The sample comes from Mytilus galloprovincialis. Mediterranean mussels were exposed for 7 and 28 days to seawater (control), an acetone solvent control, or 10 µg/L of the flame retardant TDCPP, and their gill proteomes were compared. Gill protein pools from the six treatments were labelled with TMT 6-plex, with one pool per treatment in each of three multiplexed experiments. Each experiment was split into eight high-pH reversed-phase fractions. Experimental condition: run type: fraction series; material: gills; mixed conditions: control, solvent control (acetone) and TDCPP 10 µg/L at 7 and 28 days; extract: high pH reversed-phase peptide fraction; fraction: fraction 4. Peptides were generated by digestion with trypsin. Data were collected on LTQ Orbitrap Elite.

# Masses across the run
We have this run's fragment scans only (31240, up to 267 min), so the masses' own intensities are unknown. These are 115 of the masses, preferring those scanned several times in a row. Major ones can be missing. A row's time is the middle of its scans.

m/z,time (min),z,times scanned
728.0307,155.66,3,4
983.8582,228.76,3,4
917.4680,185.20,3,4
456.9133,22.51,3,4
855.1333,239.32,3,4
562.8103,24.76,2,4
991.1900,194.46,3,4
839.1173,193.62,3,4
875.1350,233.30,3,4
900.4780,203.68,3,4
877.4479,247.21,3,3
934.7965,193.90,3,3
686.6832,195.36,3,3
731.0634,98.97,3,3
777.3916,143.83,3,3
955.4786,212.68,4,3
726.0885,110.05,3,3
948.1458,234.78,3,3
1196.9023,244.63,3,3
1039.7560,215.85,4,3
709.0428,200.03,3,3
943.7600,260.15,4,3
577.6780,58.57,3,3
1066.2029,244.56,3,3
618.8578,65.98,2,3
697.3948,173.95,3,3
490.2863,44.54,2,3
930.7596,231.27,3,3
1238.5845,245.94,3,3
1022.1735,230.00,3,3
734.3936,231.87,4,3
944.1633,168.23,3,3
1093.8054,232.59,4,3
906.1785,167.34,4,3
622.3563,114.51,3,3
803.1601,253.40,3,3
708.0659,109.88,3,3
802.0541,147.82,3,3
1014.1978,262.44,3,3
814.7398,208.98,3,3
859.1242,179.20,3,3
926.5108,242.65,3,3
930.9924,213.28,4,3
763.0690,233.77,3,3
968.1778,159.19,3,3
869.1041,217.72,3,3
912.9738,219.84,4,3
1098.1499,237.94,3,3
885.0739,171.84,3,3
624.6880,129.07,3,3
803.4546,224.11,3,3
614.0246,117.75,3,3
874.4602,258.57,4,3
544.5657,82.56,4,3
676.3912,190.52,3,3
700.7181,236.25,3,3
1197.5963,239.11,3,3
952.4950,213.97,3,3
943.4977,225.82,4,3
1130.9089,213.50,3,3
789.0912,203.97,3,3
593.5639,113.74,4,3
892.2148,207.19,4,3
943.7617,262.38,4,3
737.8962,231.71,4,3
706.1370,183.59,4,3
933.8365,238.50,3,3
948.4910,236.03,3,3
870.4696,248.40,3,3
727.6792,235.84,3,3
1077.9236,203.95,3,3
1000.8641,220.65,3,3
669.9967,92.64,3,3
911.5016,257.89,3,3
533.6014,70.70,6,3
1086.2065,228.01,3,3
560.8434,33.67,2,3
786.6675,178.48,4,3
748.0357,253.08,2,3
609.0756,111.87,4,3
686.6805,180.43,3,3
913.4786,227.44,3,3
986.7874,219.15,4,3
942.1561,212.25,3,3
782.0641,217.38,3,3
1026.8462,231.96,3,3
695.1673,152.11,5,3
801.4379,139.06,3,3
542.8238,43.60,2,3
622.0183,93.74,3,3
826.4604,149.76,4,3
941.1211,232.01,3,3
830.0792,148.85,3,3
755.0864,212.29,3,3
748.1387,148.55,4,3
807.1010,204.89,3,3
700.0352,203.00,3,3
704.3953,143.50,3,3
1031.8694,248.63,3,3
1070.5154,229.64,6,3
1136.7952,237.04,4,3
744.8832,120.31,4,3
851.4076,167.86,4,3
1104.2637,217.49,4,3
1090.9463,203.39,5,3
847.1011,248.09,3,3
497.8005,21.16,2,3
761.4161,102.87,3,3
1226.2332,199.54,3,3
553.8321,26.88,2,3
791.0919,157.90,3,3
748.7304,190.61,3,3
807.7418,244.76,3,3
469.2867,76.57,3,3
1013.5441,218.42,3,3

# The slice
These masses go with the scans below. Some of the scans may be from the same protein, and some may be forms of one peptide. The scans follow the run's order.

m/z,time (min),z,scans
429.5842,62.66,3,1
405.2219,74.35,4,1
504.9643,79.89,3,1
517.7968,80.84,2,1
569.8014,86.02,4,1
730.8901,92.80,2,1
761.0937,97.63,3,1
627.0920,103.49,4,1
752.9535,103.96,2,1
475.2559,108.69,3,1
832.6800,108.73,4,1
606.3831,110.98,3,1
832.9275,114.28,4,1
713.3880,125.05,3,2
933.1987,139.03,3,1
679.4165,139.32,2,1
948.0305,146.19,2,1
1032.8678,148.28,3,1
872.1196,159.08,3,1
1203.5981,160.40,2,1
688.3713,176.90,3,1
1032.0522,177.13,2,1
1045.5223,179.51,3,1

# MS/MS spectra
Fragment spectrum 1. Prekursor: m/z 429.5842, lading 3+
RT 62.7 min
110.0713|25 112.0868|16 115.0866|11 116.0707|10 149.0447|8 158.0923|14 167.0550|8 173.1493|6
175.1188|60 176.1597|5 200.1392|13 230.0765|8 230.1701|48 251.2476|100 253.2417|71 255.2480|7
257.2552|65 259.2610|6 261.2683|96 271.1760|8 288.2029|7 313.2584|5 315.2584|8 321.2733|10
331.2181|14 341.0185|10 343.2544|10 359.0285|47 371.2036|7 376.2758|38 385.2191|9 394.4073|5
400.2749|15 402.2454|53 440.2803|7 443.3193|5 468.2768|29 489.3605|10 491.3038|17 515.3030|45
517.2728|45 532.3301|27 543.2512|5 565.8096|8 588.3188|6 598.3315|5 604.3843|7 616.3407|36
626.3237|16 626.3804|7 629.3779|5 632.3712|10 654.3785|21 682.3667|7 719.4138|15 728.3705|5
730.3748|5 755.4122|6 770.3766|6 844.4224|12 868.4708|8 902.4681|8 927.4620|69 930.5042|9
Peptide call: (tmt)-LGDRVDNIR (99%)
Peak labels:
y8-NH3	927.4620
y1	175.1188
y3	402.2454
cleaved tag	230.1701
y4	517.2728
b3	515.3030
y5	616.3407
b4-NH3	654.3785
immonium R-NH3	112.0868
b2	400.2749
y1-NH3	158.0923
b1	343.2544
y3-NH3	385.2191
b6-NH3	868.4708
y2-NH3	271.1760
a1	315.2584
y2	288.2029
int(DRV)	371.2036
y6-NH3	755.4122
y5-H2O	598.3315

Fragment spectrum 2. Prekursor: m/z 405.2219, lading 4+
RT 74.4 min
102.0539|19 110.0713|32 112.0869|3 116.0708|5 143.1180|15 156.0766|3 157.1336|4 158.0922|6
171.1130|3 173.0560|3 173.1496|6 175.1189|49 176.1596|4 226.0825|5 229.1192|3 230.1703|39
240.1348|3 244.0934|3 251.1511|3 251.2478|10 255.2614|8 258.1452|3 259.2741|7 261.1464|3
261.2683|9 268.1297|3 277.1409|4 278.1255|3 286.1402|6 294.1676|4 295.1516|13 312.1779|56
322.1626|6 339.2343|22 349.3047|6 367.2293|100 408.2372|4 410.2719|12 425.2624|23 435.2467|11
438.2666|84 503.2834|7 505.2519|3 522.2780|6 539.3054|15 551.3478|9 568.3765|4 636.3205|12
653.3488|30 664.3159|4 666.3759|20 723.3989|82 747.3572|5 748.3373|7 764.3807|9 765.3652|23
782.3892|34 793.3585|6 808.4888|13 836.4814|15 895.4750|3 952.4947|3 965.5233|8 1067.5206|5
Peptide call: (tmt)-HALDGLENNLHR (99%)
Peak labels:
b1	367.2293
b2	438.2666
b5	723.3989
y2	312.1779
y1	175.1189
cleaved tag	230.1703
y6	782.3892
immonium H	110.0713
y5	653.3488
y3	425.2624
y6-NH3	765.3652
a1	339.2343
b4	666.3759
immonium E	102.0539
y4	539.3054
int(GL-CO)	143.1180
b6	836.4814
y2-NH3	295.1516
a6	808.4888
y5-NH3	636.3205
a2	410.2719
b3	551.3478
y6-H2O	764.3807
b7	965.5233
y1-NH3	158.0922
y4-NH3	522.2780
int(LDG)	286.1402
int(EN-H2O)	226.0825
y9	1067.5206
y2-H2O	294.1676
y3-NH3	408.2372
int(DG)	173.0560
y8	952.4947
immonium R-NH3	112.0869
y7	895.4750
int(LD)	229.1192
int(EN)	244.0934
int(GL)	171.1130
int(LH)	251.1511

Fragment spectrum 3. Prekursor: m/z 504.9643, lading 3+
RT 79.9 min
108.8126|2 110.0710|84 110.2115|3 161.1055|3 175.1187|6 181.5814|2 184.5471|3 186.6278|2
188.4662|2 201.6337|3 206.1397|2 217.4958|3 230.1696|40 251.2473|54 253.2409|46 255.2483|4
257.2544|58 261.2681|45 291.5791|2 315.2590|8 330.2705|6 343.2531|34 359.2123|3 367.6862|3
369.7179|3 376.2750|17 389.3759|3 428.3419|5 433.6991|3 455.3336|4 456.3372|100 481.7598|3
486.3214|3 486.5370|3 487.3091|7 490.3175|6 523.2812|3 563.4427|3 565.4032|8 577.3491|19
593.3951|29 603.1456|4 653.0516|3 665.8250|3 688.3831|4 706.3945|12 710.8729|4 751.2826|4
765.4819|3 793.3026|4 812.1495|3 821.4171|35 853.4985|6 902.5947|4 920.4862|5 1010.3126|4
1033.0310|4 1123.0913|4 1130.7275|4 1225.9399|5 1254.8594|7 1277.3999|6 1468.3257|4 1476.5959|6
Peptide call: (tmt)-ILHVDESNK(tmt) (99%)
Peak labels:
b2	456.3372
immonium H	110.0710
cleaved tag	230.1696
y5	821.4171
b1	343.2531
b3	593.3951
y3	577.3491
y1	376.2750
y4	706.3945
a3	565.4032
a1	315.2590
y2	490.3175
y6	920.4862
a2	428.3419
y4-H2O	688.3831

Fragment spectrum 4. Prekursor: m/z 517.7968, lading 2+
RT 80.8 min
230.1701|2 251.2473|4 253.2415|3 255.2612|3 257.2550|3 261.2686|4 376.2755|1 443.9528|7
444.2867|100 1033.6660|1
Peptide call: (tmt)-ELGTVMR (60%)
Peak labels:
cleaved tag	230.1701

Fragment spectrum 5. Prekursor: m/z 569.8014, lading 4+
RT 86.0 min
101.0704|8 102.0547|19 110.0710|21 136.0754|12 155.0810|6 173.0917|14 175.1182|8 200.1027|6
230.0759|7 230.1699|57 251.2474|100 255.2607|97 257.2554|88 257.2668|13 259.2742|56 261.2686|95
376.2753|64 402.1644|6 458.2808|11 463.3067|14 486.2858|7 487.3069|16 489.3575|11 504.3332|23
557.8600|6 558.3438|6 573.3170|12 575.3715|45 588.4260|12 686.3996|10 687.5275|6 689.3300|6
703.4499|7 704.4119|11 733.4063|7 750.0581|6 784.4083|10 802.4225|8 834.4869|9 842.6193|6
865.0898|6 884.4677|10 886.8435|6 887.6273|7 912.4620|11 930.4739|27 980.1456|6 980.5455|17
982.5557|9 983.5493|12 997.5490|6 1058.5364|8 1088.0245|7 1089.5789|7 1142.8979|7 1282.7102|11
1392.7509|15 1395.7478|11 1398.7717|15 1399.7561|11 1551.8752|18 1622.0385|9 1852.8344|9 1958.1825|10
Peptide call: EAIHHTLQQTANDLEAQK(tmt) (90%)
Peak labels:
y1	376.2753
cleaved tag	230.1699
y3	575.3715
b8	930.4739
y2	504.3332
immonium H	110.0710
a1	102.0547
y2-NH3	487.3069
a2	173.0917
b8-H2O	912.4620
y4	704.4119
b7-H2O	784.4083
y4-H2O	686.3996
b7	802.4225
immonium Q	101.0704
b9	1058.5364
b6	689.3300
y3-NH3	558.3438
int(TAND)	402.1644

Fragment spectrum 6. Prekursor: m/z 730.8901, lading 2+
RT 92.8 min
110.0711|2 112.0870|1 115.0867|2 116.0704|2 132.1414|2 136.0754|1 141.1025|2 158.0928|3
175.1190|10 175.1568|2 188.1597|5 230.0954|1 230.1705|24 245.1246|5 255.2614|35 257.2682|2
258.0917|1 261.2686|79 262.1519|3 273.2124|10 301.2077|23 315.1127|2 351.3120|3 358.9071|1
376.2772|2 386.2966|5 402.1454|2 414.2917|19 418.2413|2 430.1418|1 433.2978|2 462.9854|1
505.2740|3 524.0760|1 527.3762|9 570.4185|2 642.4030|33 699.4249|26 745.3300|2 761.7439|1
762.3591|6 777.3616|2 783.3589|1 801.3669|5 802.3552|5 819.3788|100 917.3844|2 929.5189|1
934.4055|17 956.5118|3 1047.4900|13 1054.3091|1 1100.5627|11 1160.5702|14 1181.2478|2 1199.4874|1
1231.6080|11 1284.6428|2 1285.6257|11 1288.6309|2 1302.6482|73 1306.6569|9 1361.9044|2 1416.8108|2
Peptide call: (tmt)-ALIDGPC(cam)SGVSR (75%)
Peak labels:
y8	819.3788
b4	642.4030
b5	699.4249
cleaved tag	230.1705
b1	301.2077
b2	414.2917
y9	934.4055
y11	1160.5702
y10	1047.4900
b9	1100.5627
a1	273.2124
y1	175.1190
b3	527.3762
y7	762.3591
a2	386.2966
y8-NH3	802.3552
y2-NH3	245.1246
y8-H2O	801.3669
y2	262.1519
b7	956.5118
y5	505.2740
y1-NH3	158.0928
int(GPC(cam)S)	402.1454
int(GPC(cam))	315.1127
y4	418.2413
y9-NH3	917.3844
y7-NH3	745.3300
immonium R-NH3	112.0870
int(PC(cam))	258.0917
int(PC(cam)-CO)	230.0954
int(DGPC(cam))	430.1418

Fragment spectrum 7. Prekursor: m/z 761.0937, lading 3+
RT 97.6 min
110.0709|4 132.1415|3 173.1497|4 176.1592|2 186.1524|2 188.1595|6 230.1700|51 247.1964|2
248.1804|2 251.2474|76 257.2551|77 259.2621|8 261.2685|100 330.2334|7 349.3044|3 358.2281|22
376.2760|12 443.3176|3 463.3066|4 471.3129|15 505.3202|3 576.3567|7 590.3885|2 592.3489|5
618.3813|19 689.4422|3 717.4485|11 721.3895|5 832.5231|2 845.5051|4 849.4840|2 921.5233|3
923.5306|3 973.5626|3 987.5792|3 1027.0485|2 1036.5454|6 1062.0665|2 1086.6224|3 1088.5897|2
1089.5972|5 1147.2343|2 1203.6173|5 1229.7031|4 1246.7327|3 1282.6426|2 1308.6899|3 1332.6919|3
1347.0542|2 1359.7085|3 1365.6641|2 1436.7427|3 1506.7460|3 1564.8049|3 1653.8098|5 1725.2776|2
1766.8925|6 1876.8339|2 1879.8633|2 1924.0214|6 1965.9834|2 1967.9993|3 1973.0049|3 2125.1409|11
Peptide call: (tmt)-QLFVQQDDK(tmt)EESK(tmt) (99%)
Peak labels:
cleaved tag	230.1700
b1	358.2281
b3	618.3813
b2	471.3129
y1	376.2760
b4	717.4485
a1	330.2334
y12	1924.0214
y3	592.3489
b8	1203.6173
y4	721.3895
b5	845.5051
y2	463.3066
b6	973.5626
a2	443.3176
y7	1308.6899
y9	1564.8049
a3	590.3885
b7	1088.5897

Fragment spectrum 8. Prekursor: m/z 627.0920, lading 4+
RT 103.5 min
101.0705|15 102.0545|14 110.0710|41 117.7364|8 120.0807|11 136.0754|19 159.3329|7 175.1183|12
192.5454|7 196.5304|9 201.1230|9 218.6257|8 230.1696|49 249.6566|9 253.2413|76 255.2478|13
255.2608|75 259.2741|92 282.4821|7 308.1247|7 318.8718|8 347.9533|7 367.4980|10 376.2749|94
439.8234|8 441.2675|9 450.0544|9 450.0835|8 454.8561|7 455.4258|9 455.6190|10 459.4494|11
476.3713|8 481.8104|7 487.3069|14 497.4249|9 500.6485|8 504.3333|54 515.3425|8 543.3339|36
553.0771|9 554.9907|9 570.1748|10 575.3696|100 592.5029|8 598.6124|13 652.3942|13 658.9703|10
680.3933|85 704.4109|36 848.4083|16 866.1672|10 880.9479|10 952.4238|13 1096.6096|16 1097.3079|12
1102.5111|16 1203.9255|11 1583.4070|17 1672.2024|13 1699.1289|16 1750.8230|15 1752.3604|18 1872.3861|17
Against scan 5, the neutral mass is about 229.16 Da heavier. Recurring here: scan 5's y1, y2, y3 and y4.
Peptide call: (tmt)-EAIHHTLQQTANDLEAQK(tmt) (90%)
Peak labels:
y3	575.3696
y1	376.2749
b4	680.3933
y2	504.3333
cleaved tag	230.1696
immonium H	110.0710
y4	704.4109
b3	543.3339
immonium Q	101.0705
y2-NH3	487.3069
immonium E	102.0545
a4	652.3942
a3	515.3425

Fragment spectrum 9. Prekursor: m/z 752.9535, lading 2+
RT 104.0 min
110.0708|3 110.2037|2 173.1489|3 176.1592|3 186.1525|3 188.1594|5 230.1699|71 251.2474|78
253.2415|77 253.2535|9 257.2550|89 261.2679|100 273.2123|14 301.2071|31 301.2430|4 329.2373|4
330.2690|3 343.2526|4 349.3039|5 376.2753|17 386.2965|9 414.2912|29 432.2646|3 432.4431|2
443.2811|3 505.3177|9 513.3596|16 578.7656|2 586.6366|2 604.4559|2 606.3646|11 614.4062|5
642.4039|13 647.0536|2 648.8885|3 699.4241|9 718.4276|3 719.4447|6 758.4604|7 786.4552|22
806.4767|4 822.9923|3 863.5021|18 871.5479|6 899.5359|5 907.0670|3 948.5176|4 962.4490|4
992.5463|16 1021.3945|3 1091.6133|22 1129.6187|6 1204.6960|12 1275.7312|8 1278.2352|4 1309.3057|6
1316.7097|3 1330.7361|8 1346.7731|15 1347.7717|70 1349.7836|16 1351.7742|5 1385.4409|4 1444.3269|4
Peptide call: (tmt)-AIVEGSITEK(tmt) (99%)
Peak labels:
cleaved tag	230.1699
b1	301.2071
b2	414.2912
b6	786.4552
y8	1091.6133
y6	863.5021
y1	376.2753
y7	992.5463
b3	513.3596
a1	273.2123
b4	642.4039
y9	1204.6960
y3	606.3646
b5	699.4241
y2	505.3177
a2	386.2965
a6	758.4604
b9	1129.6187
a7	871.5479
y4	719.4447
b7	899.5359
a4	614.4062
y5	806.4767

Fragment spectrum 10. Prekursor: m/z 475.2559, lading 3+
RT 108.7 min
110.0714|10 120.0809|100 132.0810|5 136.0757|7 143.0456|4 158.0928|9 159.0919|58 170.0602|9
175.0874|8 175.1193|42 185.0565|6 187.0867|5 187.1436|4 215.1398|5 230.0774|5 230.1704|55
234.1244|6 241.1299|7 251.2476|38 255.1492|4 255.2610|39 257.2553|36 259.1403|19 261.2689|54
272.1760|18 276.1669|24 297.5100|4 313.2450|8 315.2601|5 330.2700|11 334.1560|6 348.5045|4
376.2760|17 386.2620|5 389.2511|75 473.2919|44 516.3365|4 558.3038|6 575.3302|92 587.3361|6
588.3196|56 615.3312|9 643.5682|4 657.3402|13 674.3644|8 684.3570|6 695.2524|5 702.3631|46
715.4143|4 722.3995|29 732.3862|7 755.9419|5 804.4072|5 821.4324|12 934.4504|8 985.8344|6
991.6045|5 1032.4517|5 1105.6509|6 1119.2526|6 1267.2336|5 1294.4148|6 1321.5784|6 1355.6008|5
Peptide call: DK(tmt)DNFWITR (99%)
Peak labels:
immonium F	120.0809
y4	575.3302
y3	389.2511
immonium W	159.0919
b3	588.3196
cleaved tag	230.1704
b4	702.3631
b2	473.2919
y1	175.1193
y5	722.3995
y2	276.1669
y2-NH3	259.1403
y1-NH3	158.0928
y7-NH3	934.4504
a4	674.3644
y4-NH3	558.3038
int(K(tmt)DN)	587.3361
int(FW)	334.1560
b4-H2O	684.3570
int(IT)	215.1398
int(DN)	230.0774
int(IT-CO)	187.1436

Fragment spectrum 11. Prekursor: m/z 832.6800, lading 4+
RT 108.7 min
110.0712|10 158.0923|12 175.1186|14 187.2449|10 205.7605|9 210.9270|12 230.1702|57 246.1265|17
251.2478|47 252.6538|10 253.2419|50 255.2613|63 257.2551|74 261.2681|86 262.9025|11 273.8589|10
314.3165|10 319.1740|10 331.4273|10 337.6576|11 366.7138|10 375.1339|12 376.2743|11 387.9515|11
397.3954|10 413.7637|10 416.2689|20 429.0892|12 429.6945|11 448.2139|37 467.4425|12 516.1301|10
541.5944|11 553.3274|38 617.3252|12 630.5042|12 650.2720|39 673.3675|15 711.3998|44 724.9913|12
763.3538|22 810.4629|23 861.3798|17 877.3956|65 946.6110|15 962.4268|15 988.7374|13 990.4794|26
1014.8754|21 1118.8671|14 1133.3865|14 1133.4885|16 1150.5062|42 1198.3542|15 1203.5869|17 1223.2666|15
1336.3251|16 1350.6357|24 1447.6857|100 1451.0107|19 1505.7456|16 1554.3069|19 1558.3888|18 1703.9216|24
Peptide call: (tmt)-VSHSAVVNGQADK(tmt)EPSLC(cam)INLSDEGSR (99%)
Peak labels:
y13	1447.6857
y8	877.3956
cleaved tag	230.1702
b5	711.3998
y10	1150.5062
y6	650.2720
b3	553.3274
y4	448.2139
y9	990.4794
y12	1350.6357
b6	810.4629
y7	763.3538
b2	416.2689
y10-NH3	1133.4885
int(ADK(tmt)E)	673.3675
y1	175.1186
y1-NH3	158.0923
y3	319.1740
immonium H	110.0712

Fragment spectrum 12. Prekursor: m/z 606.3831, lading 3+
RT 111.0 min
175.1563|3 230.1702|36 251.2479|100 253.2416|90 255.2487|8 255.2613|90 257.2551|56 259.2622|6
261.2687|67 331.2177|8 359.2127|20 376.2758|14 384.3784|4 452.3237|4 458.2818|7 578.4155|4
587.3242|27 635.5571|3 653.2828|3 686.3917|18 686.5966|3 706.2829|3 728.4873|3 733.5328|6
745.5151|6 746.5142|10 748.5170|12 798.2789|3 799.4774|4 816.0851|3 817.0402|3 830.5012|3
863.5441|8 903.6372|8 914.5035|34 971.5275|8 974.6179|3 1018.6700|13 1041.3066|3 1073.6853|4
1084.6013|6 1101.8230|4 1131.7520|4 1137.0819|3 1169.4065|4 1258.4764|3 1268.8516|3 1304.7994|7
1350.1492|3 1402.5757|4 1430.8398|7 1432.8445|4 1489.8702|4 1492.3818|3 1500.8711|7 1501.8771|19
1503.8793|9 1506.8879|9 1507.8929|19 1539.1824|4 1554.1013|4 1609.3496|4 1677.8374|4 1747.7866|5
Peptide call: (tmt)-EVEVIDGIK(tmt)K(tmt) (99%)
Peak labels:
cleaved tag	230.1702
b6	914.5035
b3	587.3242
b1	359.2127
b4	686.3917
y1	376.2758
y5	1018.6700
a1	331.2177
b7	971.5275
y4	903.6372
b2	458.2818
b8	1084.6013
y2	733.5328
y6	1131.7520
b5	799.4774
y4 2+	452.3237

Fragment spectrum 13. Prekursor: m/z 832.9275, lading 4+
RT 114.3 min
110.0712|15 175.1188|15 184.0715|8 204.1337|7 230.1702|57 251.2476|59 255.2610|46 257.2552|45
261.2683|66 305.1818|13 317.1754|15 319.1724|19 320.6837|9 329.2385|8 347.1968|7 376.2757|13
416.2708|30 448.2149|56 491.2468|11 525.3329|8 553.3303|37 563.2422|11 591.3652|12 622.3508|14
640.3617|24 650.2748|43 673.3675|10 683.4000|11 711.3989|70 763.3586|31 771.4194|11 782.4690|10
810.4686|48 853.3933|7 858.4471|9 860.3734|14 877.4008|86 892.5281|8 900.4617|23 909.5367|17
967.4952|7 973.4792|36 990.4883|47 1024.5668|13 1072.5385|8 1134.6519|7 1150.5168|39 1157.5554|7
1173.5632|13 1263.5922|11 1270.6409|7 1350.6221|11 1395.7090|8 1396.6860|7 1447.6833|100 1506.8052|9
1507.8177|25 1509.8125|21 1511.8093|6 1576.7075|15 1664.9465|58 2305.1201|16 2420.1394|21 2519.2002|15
Relative to scan 11, this peptide measures about 0.99 Da heavier. Shared peaks include that scan's y4, y6, y7, y8, y9, y10, y12 and y13.
Peptide call: (tmt)-VSHSAVVN(deam)GQADK(tmt)EPSLC(cam)INLSDEGSR (99%)
Peak labels:
y13	1447.6833
y8	877.4008
b5	711.3989
cleaved tag	230.1702
y4	448.2149
b6	810.4686
y9	990.4883
y6	650.2748
y10	1150.5168
b3	553.3303
y7	763.3586
b2	416.2708
b4	640.3617
y20	2420.1394
y3	319.1724
b7	909.5367
y19	2305.1201
immonium H	110.0712
y1	175.1188
b4-H2O	622.3508
y8-NH3	860.3734
b8	1024.5668
y11	1263.5922
y12	1350.6221
a5	683.4000
y5	563.2422
int(ADK(tmt)E)	673.3675
a6	782.4690
b4 2+	320.6837
b1	329.2385
a3	525.3329
b12	1395.7090
b5-H2O 2+	347.1968
y15 2+	967.4952

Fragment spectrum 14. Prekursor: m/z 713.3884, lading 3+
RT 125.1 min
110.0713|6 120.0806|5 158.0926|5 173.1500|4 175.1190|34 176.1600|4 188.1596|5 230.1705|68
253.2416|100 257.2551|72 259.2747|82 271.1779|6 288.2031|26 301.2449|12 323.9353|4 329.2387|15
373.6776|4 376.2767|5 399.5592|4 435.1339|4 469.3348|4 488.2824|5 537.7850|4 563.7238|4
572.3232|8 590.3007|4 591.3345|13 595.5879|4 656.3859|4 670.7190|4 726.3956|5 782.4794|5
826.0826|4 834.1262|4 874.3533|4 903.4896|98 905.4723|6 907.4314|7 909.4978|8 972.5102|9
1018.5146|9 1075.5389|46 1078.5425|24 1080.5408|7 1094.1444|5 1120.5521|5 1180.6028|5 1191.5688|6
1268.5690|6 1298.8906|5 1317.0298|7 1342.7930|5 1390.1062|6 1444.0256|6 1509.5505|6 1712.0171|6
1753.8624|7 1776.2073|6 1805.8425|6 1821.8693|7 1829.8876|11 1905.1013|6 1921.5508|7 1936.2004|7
Peptide call: (tmt)-VFDK(tmt)DGN(deam)GSISAAELR (99%)
Peak labels:
y9	903.4896
cleaved tag	230.1705
y11	1075.5389
y1	175.1190
y2	288.2031
b1	329.2387
b3	591.3345
a1	301.2449
y10	1018.5146
y2-NH3	271.1779
y4	488.2824
immonium F	120.0806
y1-NH3	158.0926

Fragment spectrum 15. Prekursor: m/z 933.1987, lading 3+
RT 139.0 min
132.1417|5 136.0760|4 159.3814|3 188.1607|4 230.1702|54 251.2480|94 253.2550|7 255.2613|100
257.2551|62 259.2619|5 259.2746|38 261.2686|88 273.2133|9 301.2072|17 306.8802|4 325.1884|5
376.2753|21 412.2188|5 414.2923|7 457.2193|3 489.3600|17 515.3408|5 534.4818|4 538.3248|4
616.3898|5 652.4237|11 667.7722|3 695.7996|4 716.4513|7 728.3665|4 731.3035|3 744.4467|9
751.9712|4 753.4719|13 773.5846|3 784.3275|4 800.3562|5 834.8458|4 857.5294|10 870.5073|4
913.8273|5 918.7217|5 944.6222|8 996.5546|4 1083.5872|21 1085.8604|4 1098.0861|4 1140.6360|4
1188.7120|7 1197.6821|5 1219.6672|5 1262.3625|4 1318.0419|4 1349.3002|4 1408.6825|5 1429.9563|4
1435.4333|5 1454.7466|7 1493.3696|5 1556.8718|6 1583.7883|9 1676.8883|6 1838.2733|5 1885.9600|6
Peptide call: (tmt)-ALTTQLK(tmt)EEELSNETYIK(tmt) (99%)
Peak labels:
cleaved tag	230.1702
y7	1083.5872
y1	376.2753
b1	301.2072
y2	489.3600
y4	753.4719
y3	652.4237
b6	857.5294
a1	273.2133
y11	1583.7883
b5	744.4467
y10	1454.7466
b2	414.2923
a5	716.4513
b4	616.3898
b3	515.3408
immonium Y	136.0760
y6	996.5546

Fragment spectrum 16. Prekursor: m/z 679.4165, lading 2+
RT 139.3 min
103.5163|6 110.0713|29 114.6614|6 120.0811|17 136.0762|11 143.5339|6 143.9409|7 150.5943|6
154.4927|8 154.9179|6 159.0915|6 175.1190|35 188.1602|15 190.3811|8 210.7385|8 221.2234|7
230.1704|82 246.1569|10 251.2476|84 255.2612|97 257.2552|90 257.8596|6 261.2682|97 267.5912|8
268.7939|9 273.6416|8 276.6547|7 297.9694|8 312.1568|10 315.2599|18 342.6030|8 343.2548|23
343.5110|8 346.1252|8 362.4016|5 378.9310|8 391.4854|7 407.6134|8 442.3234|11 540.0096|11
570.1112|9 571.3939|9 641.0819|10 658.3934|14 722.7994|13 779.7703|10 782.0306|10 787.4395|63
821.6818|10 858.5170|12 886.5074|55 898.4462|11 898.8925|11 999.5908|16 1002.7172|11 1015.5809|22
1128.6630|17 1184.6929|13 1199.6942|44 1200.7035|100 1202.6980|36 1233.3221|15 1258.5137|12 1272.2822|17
Peptide call: (tmt)-LVSEEVLLAR (99%)
Peak labels:
cleaved tag	230.1704
b5	787.4395
b6	886.5074
y1	175.1190
b1	343.2548
y9	1015.5809
a1	315.2599
b7	999.5908
b4	658.3934
a6	858.5170
b2	442.3234
y2	246.1569
y5	571.3939
int(SEE)	346.1252

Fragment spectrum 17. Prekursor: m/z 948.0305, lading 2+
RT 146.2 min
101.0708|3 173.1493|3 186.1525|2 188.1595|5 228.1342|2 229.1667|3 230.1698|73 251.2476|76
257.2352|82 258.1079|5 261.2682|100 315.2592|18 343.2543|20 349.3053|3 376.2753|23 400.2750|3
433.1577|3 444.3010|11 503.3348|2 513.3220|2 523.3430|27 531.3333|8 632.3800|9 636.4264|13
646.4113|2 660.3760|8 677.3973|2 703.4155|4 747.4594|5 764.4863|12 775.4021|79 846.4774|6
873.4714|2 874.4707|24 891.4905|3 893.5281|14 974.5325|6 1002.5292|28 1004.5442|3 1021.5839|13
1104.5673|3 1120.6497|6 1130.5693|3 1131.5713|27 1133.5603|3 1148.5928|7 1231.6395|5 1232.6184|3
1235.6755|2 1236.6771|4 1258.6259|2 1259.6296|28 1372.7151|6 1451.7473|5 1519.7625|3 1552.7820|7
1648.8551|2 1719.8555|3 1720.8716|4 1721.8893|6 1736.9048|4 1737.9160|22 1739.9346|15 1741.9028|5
Peptide call: (tmt)-LTSEDVQEQIFK(tmt) (99%)
Peak labels:
b5	775.4021
cleaved tag	230.1698
b7	1002.5292
b9	1259.6296
y2	523.3430
b8	1131.5713
b6	874.4707
y1	376.2753
b1	343.2543
a1	315.2592
y5	893.5281
y3	636.4264
y6	1021.5839
y4	764.4863
b2	444.3010
a4	632.3800
b3	531.3333
b4	660.3760
b10	1372.7151
y7	1120.6497
a7	974.5325
a6	846.4774
int(QE)	258.1079
a9	1231.6395
y10	1451.7473
y4-NH3	747.4594
int(TSED)	433.1577
immonium Q	101.0708
b3-H2O	513.3220
a3	503.3348
y8	1235.6755
int(VQ)	228.1342

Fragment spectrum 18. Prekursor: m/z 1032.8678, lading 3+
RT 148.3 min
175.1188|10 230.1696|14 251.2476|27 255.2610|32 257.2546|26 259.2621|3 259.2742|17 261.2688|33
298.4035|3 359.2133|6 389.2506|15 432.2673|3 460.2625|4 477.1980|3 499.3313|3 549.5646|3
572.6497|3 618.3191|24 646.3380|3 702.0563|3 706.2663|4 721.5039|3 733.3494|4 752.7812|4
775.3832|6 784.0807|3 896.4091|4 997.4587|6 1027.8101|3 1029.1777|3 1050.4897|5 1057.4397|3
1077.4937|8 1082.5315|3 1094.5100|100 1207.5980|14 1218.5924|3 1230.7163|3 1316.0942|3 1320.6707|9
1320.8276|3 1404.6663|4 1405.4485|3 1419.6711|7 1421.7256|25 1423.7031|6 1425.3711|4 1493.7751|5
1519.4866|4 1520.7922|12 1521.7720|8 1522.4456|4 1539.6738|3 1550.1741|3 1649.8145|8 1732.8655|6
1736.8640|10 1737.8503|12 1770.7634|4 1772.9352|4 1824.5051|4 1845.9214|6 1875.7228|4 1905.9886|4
Peptide call: (tmt)-ETWENK(tmt)NSEVTLIPTYDNDTLR (99%)
Peak labels:
y9	1094.5100
y12	1421.7256
y5	618.3191
y3	389.2506
cleaved tag	230.1696
y10	1207.5980
y13	1520.7922
y1	175.1188
y15	1736.8640
y11	1320.6707
y9-NH3	1077.4937
b1	359.2133
b4	775.3832
y8	997.4587
b2	460.2625
int(PTYDND)	706.2663
y6	733.3494
y7	896.4091
int(PTYD)	477.1980
a2	432.2673
b3	646.3380

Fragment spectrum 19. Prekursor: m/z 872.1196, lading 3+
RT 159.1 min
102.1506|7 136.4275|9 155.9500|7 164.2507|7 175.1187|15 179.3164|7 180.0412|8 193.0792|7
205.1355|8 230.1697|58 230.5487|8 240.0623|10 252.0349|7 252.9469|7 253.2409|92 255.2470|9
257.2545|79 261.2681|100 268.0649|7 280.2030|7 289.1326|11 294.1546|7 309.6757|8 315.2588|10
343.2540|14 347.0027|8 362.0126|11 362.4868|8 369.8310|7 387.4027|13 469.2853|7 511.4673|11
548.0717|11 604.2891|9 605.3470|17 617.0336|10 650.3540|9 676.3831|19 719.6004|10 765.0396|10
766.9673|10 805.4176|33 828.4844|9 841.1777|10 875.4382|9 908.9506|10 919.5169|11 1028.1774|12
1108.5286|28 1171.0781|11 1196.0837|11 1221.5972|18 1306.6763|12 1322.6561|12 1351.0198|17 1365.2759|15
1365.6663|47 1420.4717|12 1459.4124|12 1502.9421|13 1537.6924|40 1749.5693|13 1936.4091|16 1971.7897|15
Peptide call: (tmt)-LFDK(tmt)DGDGSISTDELGTVMR (90%)
Peak labels:
cleaved tag	230.1697
y13	1365.6663
y15	1537.6924
y7	805.4176
y10	1108.5286
y6	676.3831
y11	1221.5972
b3	605.3470
y1	175.1187
b1	343.2540
y2-NH3	289.1326
a1	315.2588

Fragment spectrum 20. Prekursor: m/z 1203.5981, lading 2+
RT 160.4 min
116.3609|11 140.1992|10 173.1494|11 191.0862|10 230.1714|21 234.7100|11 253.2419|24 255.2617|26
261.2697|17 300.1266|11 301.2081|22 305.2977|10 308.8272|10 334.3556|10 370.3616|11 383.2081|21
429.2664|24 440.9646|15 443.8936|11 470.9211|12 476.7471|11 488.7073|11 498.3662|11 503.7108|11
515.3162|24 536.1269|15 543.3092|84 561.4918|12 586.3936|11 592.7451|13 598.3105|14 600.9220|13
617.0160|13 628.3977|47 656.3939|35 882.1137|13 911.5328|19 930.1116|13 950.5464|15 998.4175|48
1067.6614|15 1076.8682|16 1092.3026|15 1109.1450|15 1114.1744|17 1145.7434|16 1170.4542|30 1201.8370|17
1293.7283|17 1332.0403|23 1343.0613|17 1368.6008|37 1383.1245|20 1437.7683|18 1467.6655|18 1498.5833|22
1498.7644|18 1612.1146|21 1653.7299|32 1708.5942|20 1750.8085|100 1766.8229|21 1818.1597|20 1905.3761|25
Peptide call: (tmt)-AQNLPWVVVGDENYGEGSSR (99%)
Peak labels:
y16	1750.8085
b3	543.3092
y9	998.4175
a4	628.3977
y13	1368.6008
b4	656.3939
y15	1653.7299
y11	1170.4542
a3	515.3162
b2	429.2664
b1	301.2081
int(PWV)	383.2081
cleaved tag	230.1714
y14	1467.6655

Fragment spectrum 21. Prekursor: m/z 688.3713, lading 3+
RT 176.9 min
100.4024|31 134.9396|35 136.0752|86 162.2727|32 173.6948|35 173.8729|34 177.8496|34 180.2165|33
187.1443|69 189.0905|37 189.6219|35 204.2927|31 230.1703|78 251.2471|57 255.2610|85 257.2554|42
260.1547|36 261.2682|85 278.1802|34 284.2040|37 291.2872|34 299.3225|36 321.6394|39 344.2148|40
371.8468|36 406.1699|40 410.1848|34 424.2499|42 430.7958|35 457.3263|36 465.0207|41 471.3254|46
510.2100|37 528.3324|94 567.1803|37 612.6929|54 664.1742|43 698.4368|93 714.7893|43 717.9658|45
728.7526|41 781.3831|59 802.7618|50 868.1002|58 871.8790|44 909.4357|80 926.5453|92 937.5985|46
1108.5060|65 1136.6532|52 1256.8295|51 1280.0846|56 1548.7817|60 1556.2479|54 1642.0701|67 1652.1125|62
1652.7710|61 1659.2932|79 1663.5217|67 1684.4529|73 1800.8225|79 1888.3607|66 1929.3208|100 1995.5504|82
Peptide call: (tmt)-NIALGIDIDQYNLTDR (90%)
Peak labels:
b3	528.3324
b5	698.4368
b7	926.5453
immonium Y	136.0752
y7	909.4357
cleaved tag	230.1703
y6	781.3831
b9-H2O	1136.6532
b1	344.2148

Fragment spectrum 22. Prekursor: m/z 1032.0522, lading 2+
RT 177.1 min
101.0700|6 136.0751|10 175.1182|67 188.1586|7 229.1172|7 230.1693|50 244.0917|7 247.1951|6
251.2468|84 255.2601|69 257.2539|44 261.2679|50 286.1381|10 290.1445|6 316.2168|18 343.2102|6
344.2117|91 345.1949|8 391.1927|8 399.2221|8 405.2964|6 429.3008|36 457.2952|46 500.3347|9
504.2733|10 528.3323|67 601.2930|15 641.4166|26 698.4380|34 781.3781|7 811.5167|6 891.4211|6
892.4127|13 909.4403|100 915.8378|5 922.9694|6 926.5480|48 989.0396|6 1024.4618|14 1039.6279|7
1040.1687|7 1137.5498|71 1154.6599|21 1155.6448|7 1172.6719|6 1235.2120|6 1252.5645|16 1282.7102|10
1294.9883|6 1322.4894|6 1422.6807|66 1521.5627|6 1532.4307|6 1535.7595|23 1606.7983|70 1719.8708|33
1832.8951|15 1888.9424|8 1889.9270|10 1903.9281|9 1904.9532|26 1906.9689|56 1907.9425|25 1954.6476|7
The same neutral mass as scan 21, in a different charge state and at about the same time. The peaks in common include that scan's b1, b3, b5, b7, y6 and y7.
Peptide call: (tmt)-NIALGIDIDQYNLTDR (99%)
Peak labels:
y7	909.4403
b1	344.2117
y9	1137.5498
y14	1606.7983
y1	175.1182
b3	528.3323
y12	1422.6807
cleaved tag	230.1693
b7	926.5480
b2	457.2952
a2	429.3008
b5	698.4380
y15	1719.8708
b4	641.4166
y13	1535.7595
b9	1154.6599
a1	316.2168
y10	1252.5645
y5-NH3	601.2930
y8	1024.4618
y7-NH3	892.4127
immonium Y	136.0751
b10	1282.7102
int(GID)	286.1381
y4	504.2733
a3	500.3347
int(LGID)	399.2221
y3	391.1927
int(ID)	229.1172
b8	1039.6279
y6	781.3781
int(DQ)	244.0917
y7-H2O	891.4211
b6	811.5167
y2	290.1445
immonium Q	101.0700

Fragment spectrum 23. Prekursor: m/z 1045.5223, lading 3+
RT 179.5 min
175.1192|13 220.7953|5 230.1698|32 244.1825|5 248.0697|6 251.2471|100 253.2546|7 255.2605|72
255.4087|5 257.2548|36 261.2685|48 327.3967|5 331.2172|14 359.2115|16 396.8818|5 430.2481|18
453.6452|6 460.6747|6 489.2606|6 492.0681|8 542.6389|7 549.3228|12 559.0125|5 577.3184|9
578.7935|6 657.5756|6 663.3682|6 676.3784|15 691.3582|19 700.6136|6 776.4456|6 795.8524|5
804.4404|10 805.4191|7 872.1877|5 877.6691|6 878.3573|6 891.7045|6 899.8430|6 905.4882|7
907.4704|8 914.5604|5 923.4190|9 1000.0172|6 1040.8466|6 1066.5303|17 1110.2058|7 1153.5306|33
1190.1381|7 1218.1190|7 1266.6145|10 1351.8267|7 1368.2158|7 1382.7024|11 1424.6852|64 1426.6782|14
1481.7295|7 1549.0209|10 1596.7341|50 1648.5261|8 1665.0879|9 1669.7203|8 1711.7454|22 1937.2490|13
Peptide call: (tmt)-EAFNLFDK(tmt)DGDGTISC(cam)TELGTVMR (99%)
Peak labels:
y13	1424.6852
y15	1596.7341
y10	1153.5306
cleaved tag	230.1698
y16	1711.7454
b4	691.3582
b2	430.2481
b7	1066.5303
b1	359.2115
y6	676.3784
a1	331.2172
y1	175.1192
a3	549.3228
b5	804.4404
y11	1266.6145
b3	577.3184
y7	805.4191
a5	776.4456
a4	663.3682

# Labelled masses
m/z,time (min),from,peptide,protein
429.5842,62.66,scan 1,(tmt)-LGDRVDNIR,Tektin (A0A8B6CY60)
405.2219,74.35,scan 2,(tmt)-HALDGLENNLHR,Tektin (A0A8B6CY60)
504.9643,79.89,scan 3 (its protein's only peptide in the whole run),(tmt)-ILHVDESNK(tmt),Oxysterol-binding protein 1 (A0A8B6HD93) (rests on one peptide)
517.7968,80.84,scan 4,(tmt)-ELGTVMR (uncertain),"Sulfhydryl light chain (A0A8B6FVU8), if the peptide is right"
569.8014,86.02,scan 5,EAIHHTLQQTANDLEAQK(tmt),Tektin (A0A8B6CY60)
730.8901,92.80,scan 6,(tmt)-ALIDGPC(cam)SGVSR (uncertain),-
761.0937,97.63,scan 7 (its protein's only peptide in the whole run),(tmt)-QLFVQQDDK(tmt)EESK(tmt),VWFA domain-containing protein (A0A8B6D4Z7) (rests on one peptide)
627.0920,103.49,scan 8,(tmt)-EAIHHTLQQTANDLEAQK(tmt),Tektin (A0A8B6CY60)
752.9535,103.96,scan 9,(tmt)-AIVEGSITEK(tmt),Dystonin (A0A8B6GZS7)
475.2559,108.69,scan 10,DK(tmt)DNFWITR,Actin-related protein 2 (A0A8B6EGI0)
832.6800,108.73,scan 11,(tmt)-VSHSAVVNGQADK(tmt)EPSLC(cam)INLSDEGSR,Microtubule-associated protein 1 (A0A8B6FCP0)
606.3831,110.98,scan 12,(tmt)-EVEVIDGIK(tmt)K(tmt),Tektin (A0A8B6CY60)
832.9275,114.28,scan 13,(tmt)-VSHSAVVN(deam)GQADK(tmt)EPSLC(cam)INLSDEGSR,Microtubule-associated protein 1 (A0A8B6FCP0)
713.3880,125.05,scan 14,(tmt)-VFDK(tmt)DGN(deam)GSISAAELR,a variant or close relative of Sulfhydryl light chain (A0A8B6FVU8)
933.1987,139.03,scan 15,(tmt)-ALTTQLK(tmt)EEELSNETYIK(tmt),Dynein regulatory complex subunit 4 (A0A8B6FMQ5)
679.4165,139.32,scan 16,(tmt)-LVSEEVLLAR,Dystonin (A0A8B6GZS7)
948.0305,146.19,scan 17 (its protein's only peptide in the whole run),(tmt)-LTSEDVQEQIFK(tmt),Small ribosomal subunit protein uS15 (A0A8B6D7T2) (rests on one peptide)
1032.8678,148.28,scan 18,(tmt)-ETWENK(tmt)NSEVTLIPTYDNDTLR,Microtubule-associated protein 1 (A0A8B6FCP0)
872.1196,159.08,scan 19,(tmt)-LFDK(tmt)DGDGSISTDELGTVMR,a variant or close relative of Sulfhydryl light chain (A0A8B6FVU8)
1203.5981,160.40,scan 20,(tmt)-AQNLPWVVVGDENYGEGSSR,"Aconitate hydratase, mitochondrial (A0A8B6CGZ3)"
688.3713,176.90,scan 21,(tmt)-NIALGIDIDQYNLTDR,Tektin (A0A8B6CY60)
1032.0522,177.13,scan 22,(tmt)-NIALGIDIDQYNLTDR,Tektin (A0A8B6CY60)
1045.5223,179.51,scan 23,(tmt)-EAFNLFDK(tmt)DGDGTISC(cam)TELGTVMR,a variant or close relative of Sulfhydryl light chain (A0A8B6FVU8)

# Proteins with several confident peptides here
- Scans 1, 2, 5, 8, 12, 21 and 22: 5 peptides of Tektin (MGAL_10B039022, A0A8B6CY60). These scans cover residues 63-71, 139-148, 179-194, 240-257 and 360-371 of its 422 residues.
- Scans 9 and 16: 2 peptides of Dystonin (MGAL_10B065686, A0A8B6GZS7). These scans cover residues 1639-1648 and 1726-1735 of its 4918 residues.
- Scans 11, 13 and 18: 2 peptides of Microtubule-associated protein 1 (MGAL_10B001951, A0A8B6FCP0). These scans cover residues 330-356 and 1466-1487 of its 1529 residues.
- Scans 14, 19 and 23: 3 peptides of Sulfhydryl light chain (MGAL_10B062531, A0A8B6FVU8) or of its close relatives. Scan 4 may belong here too.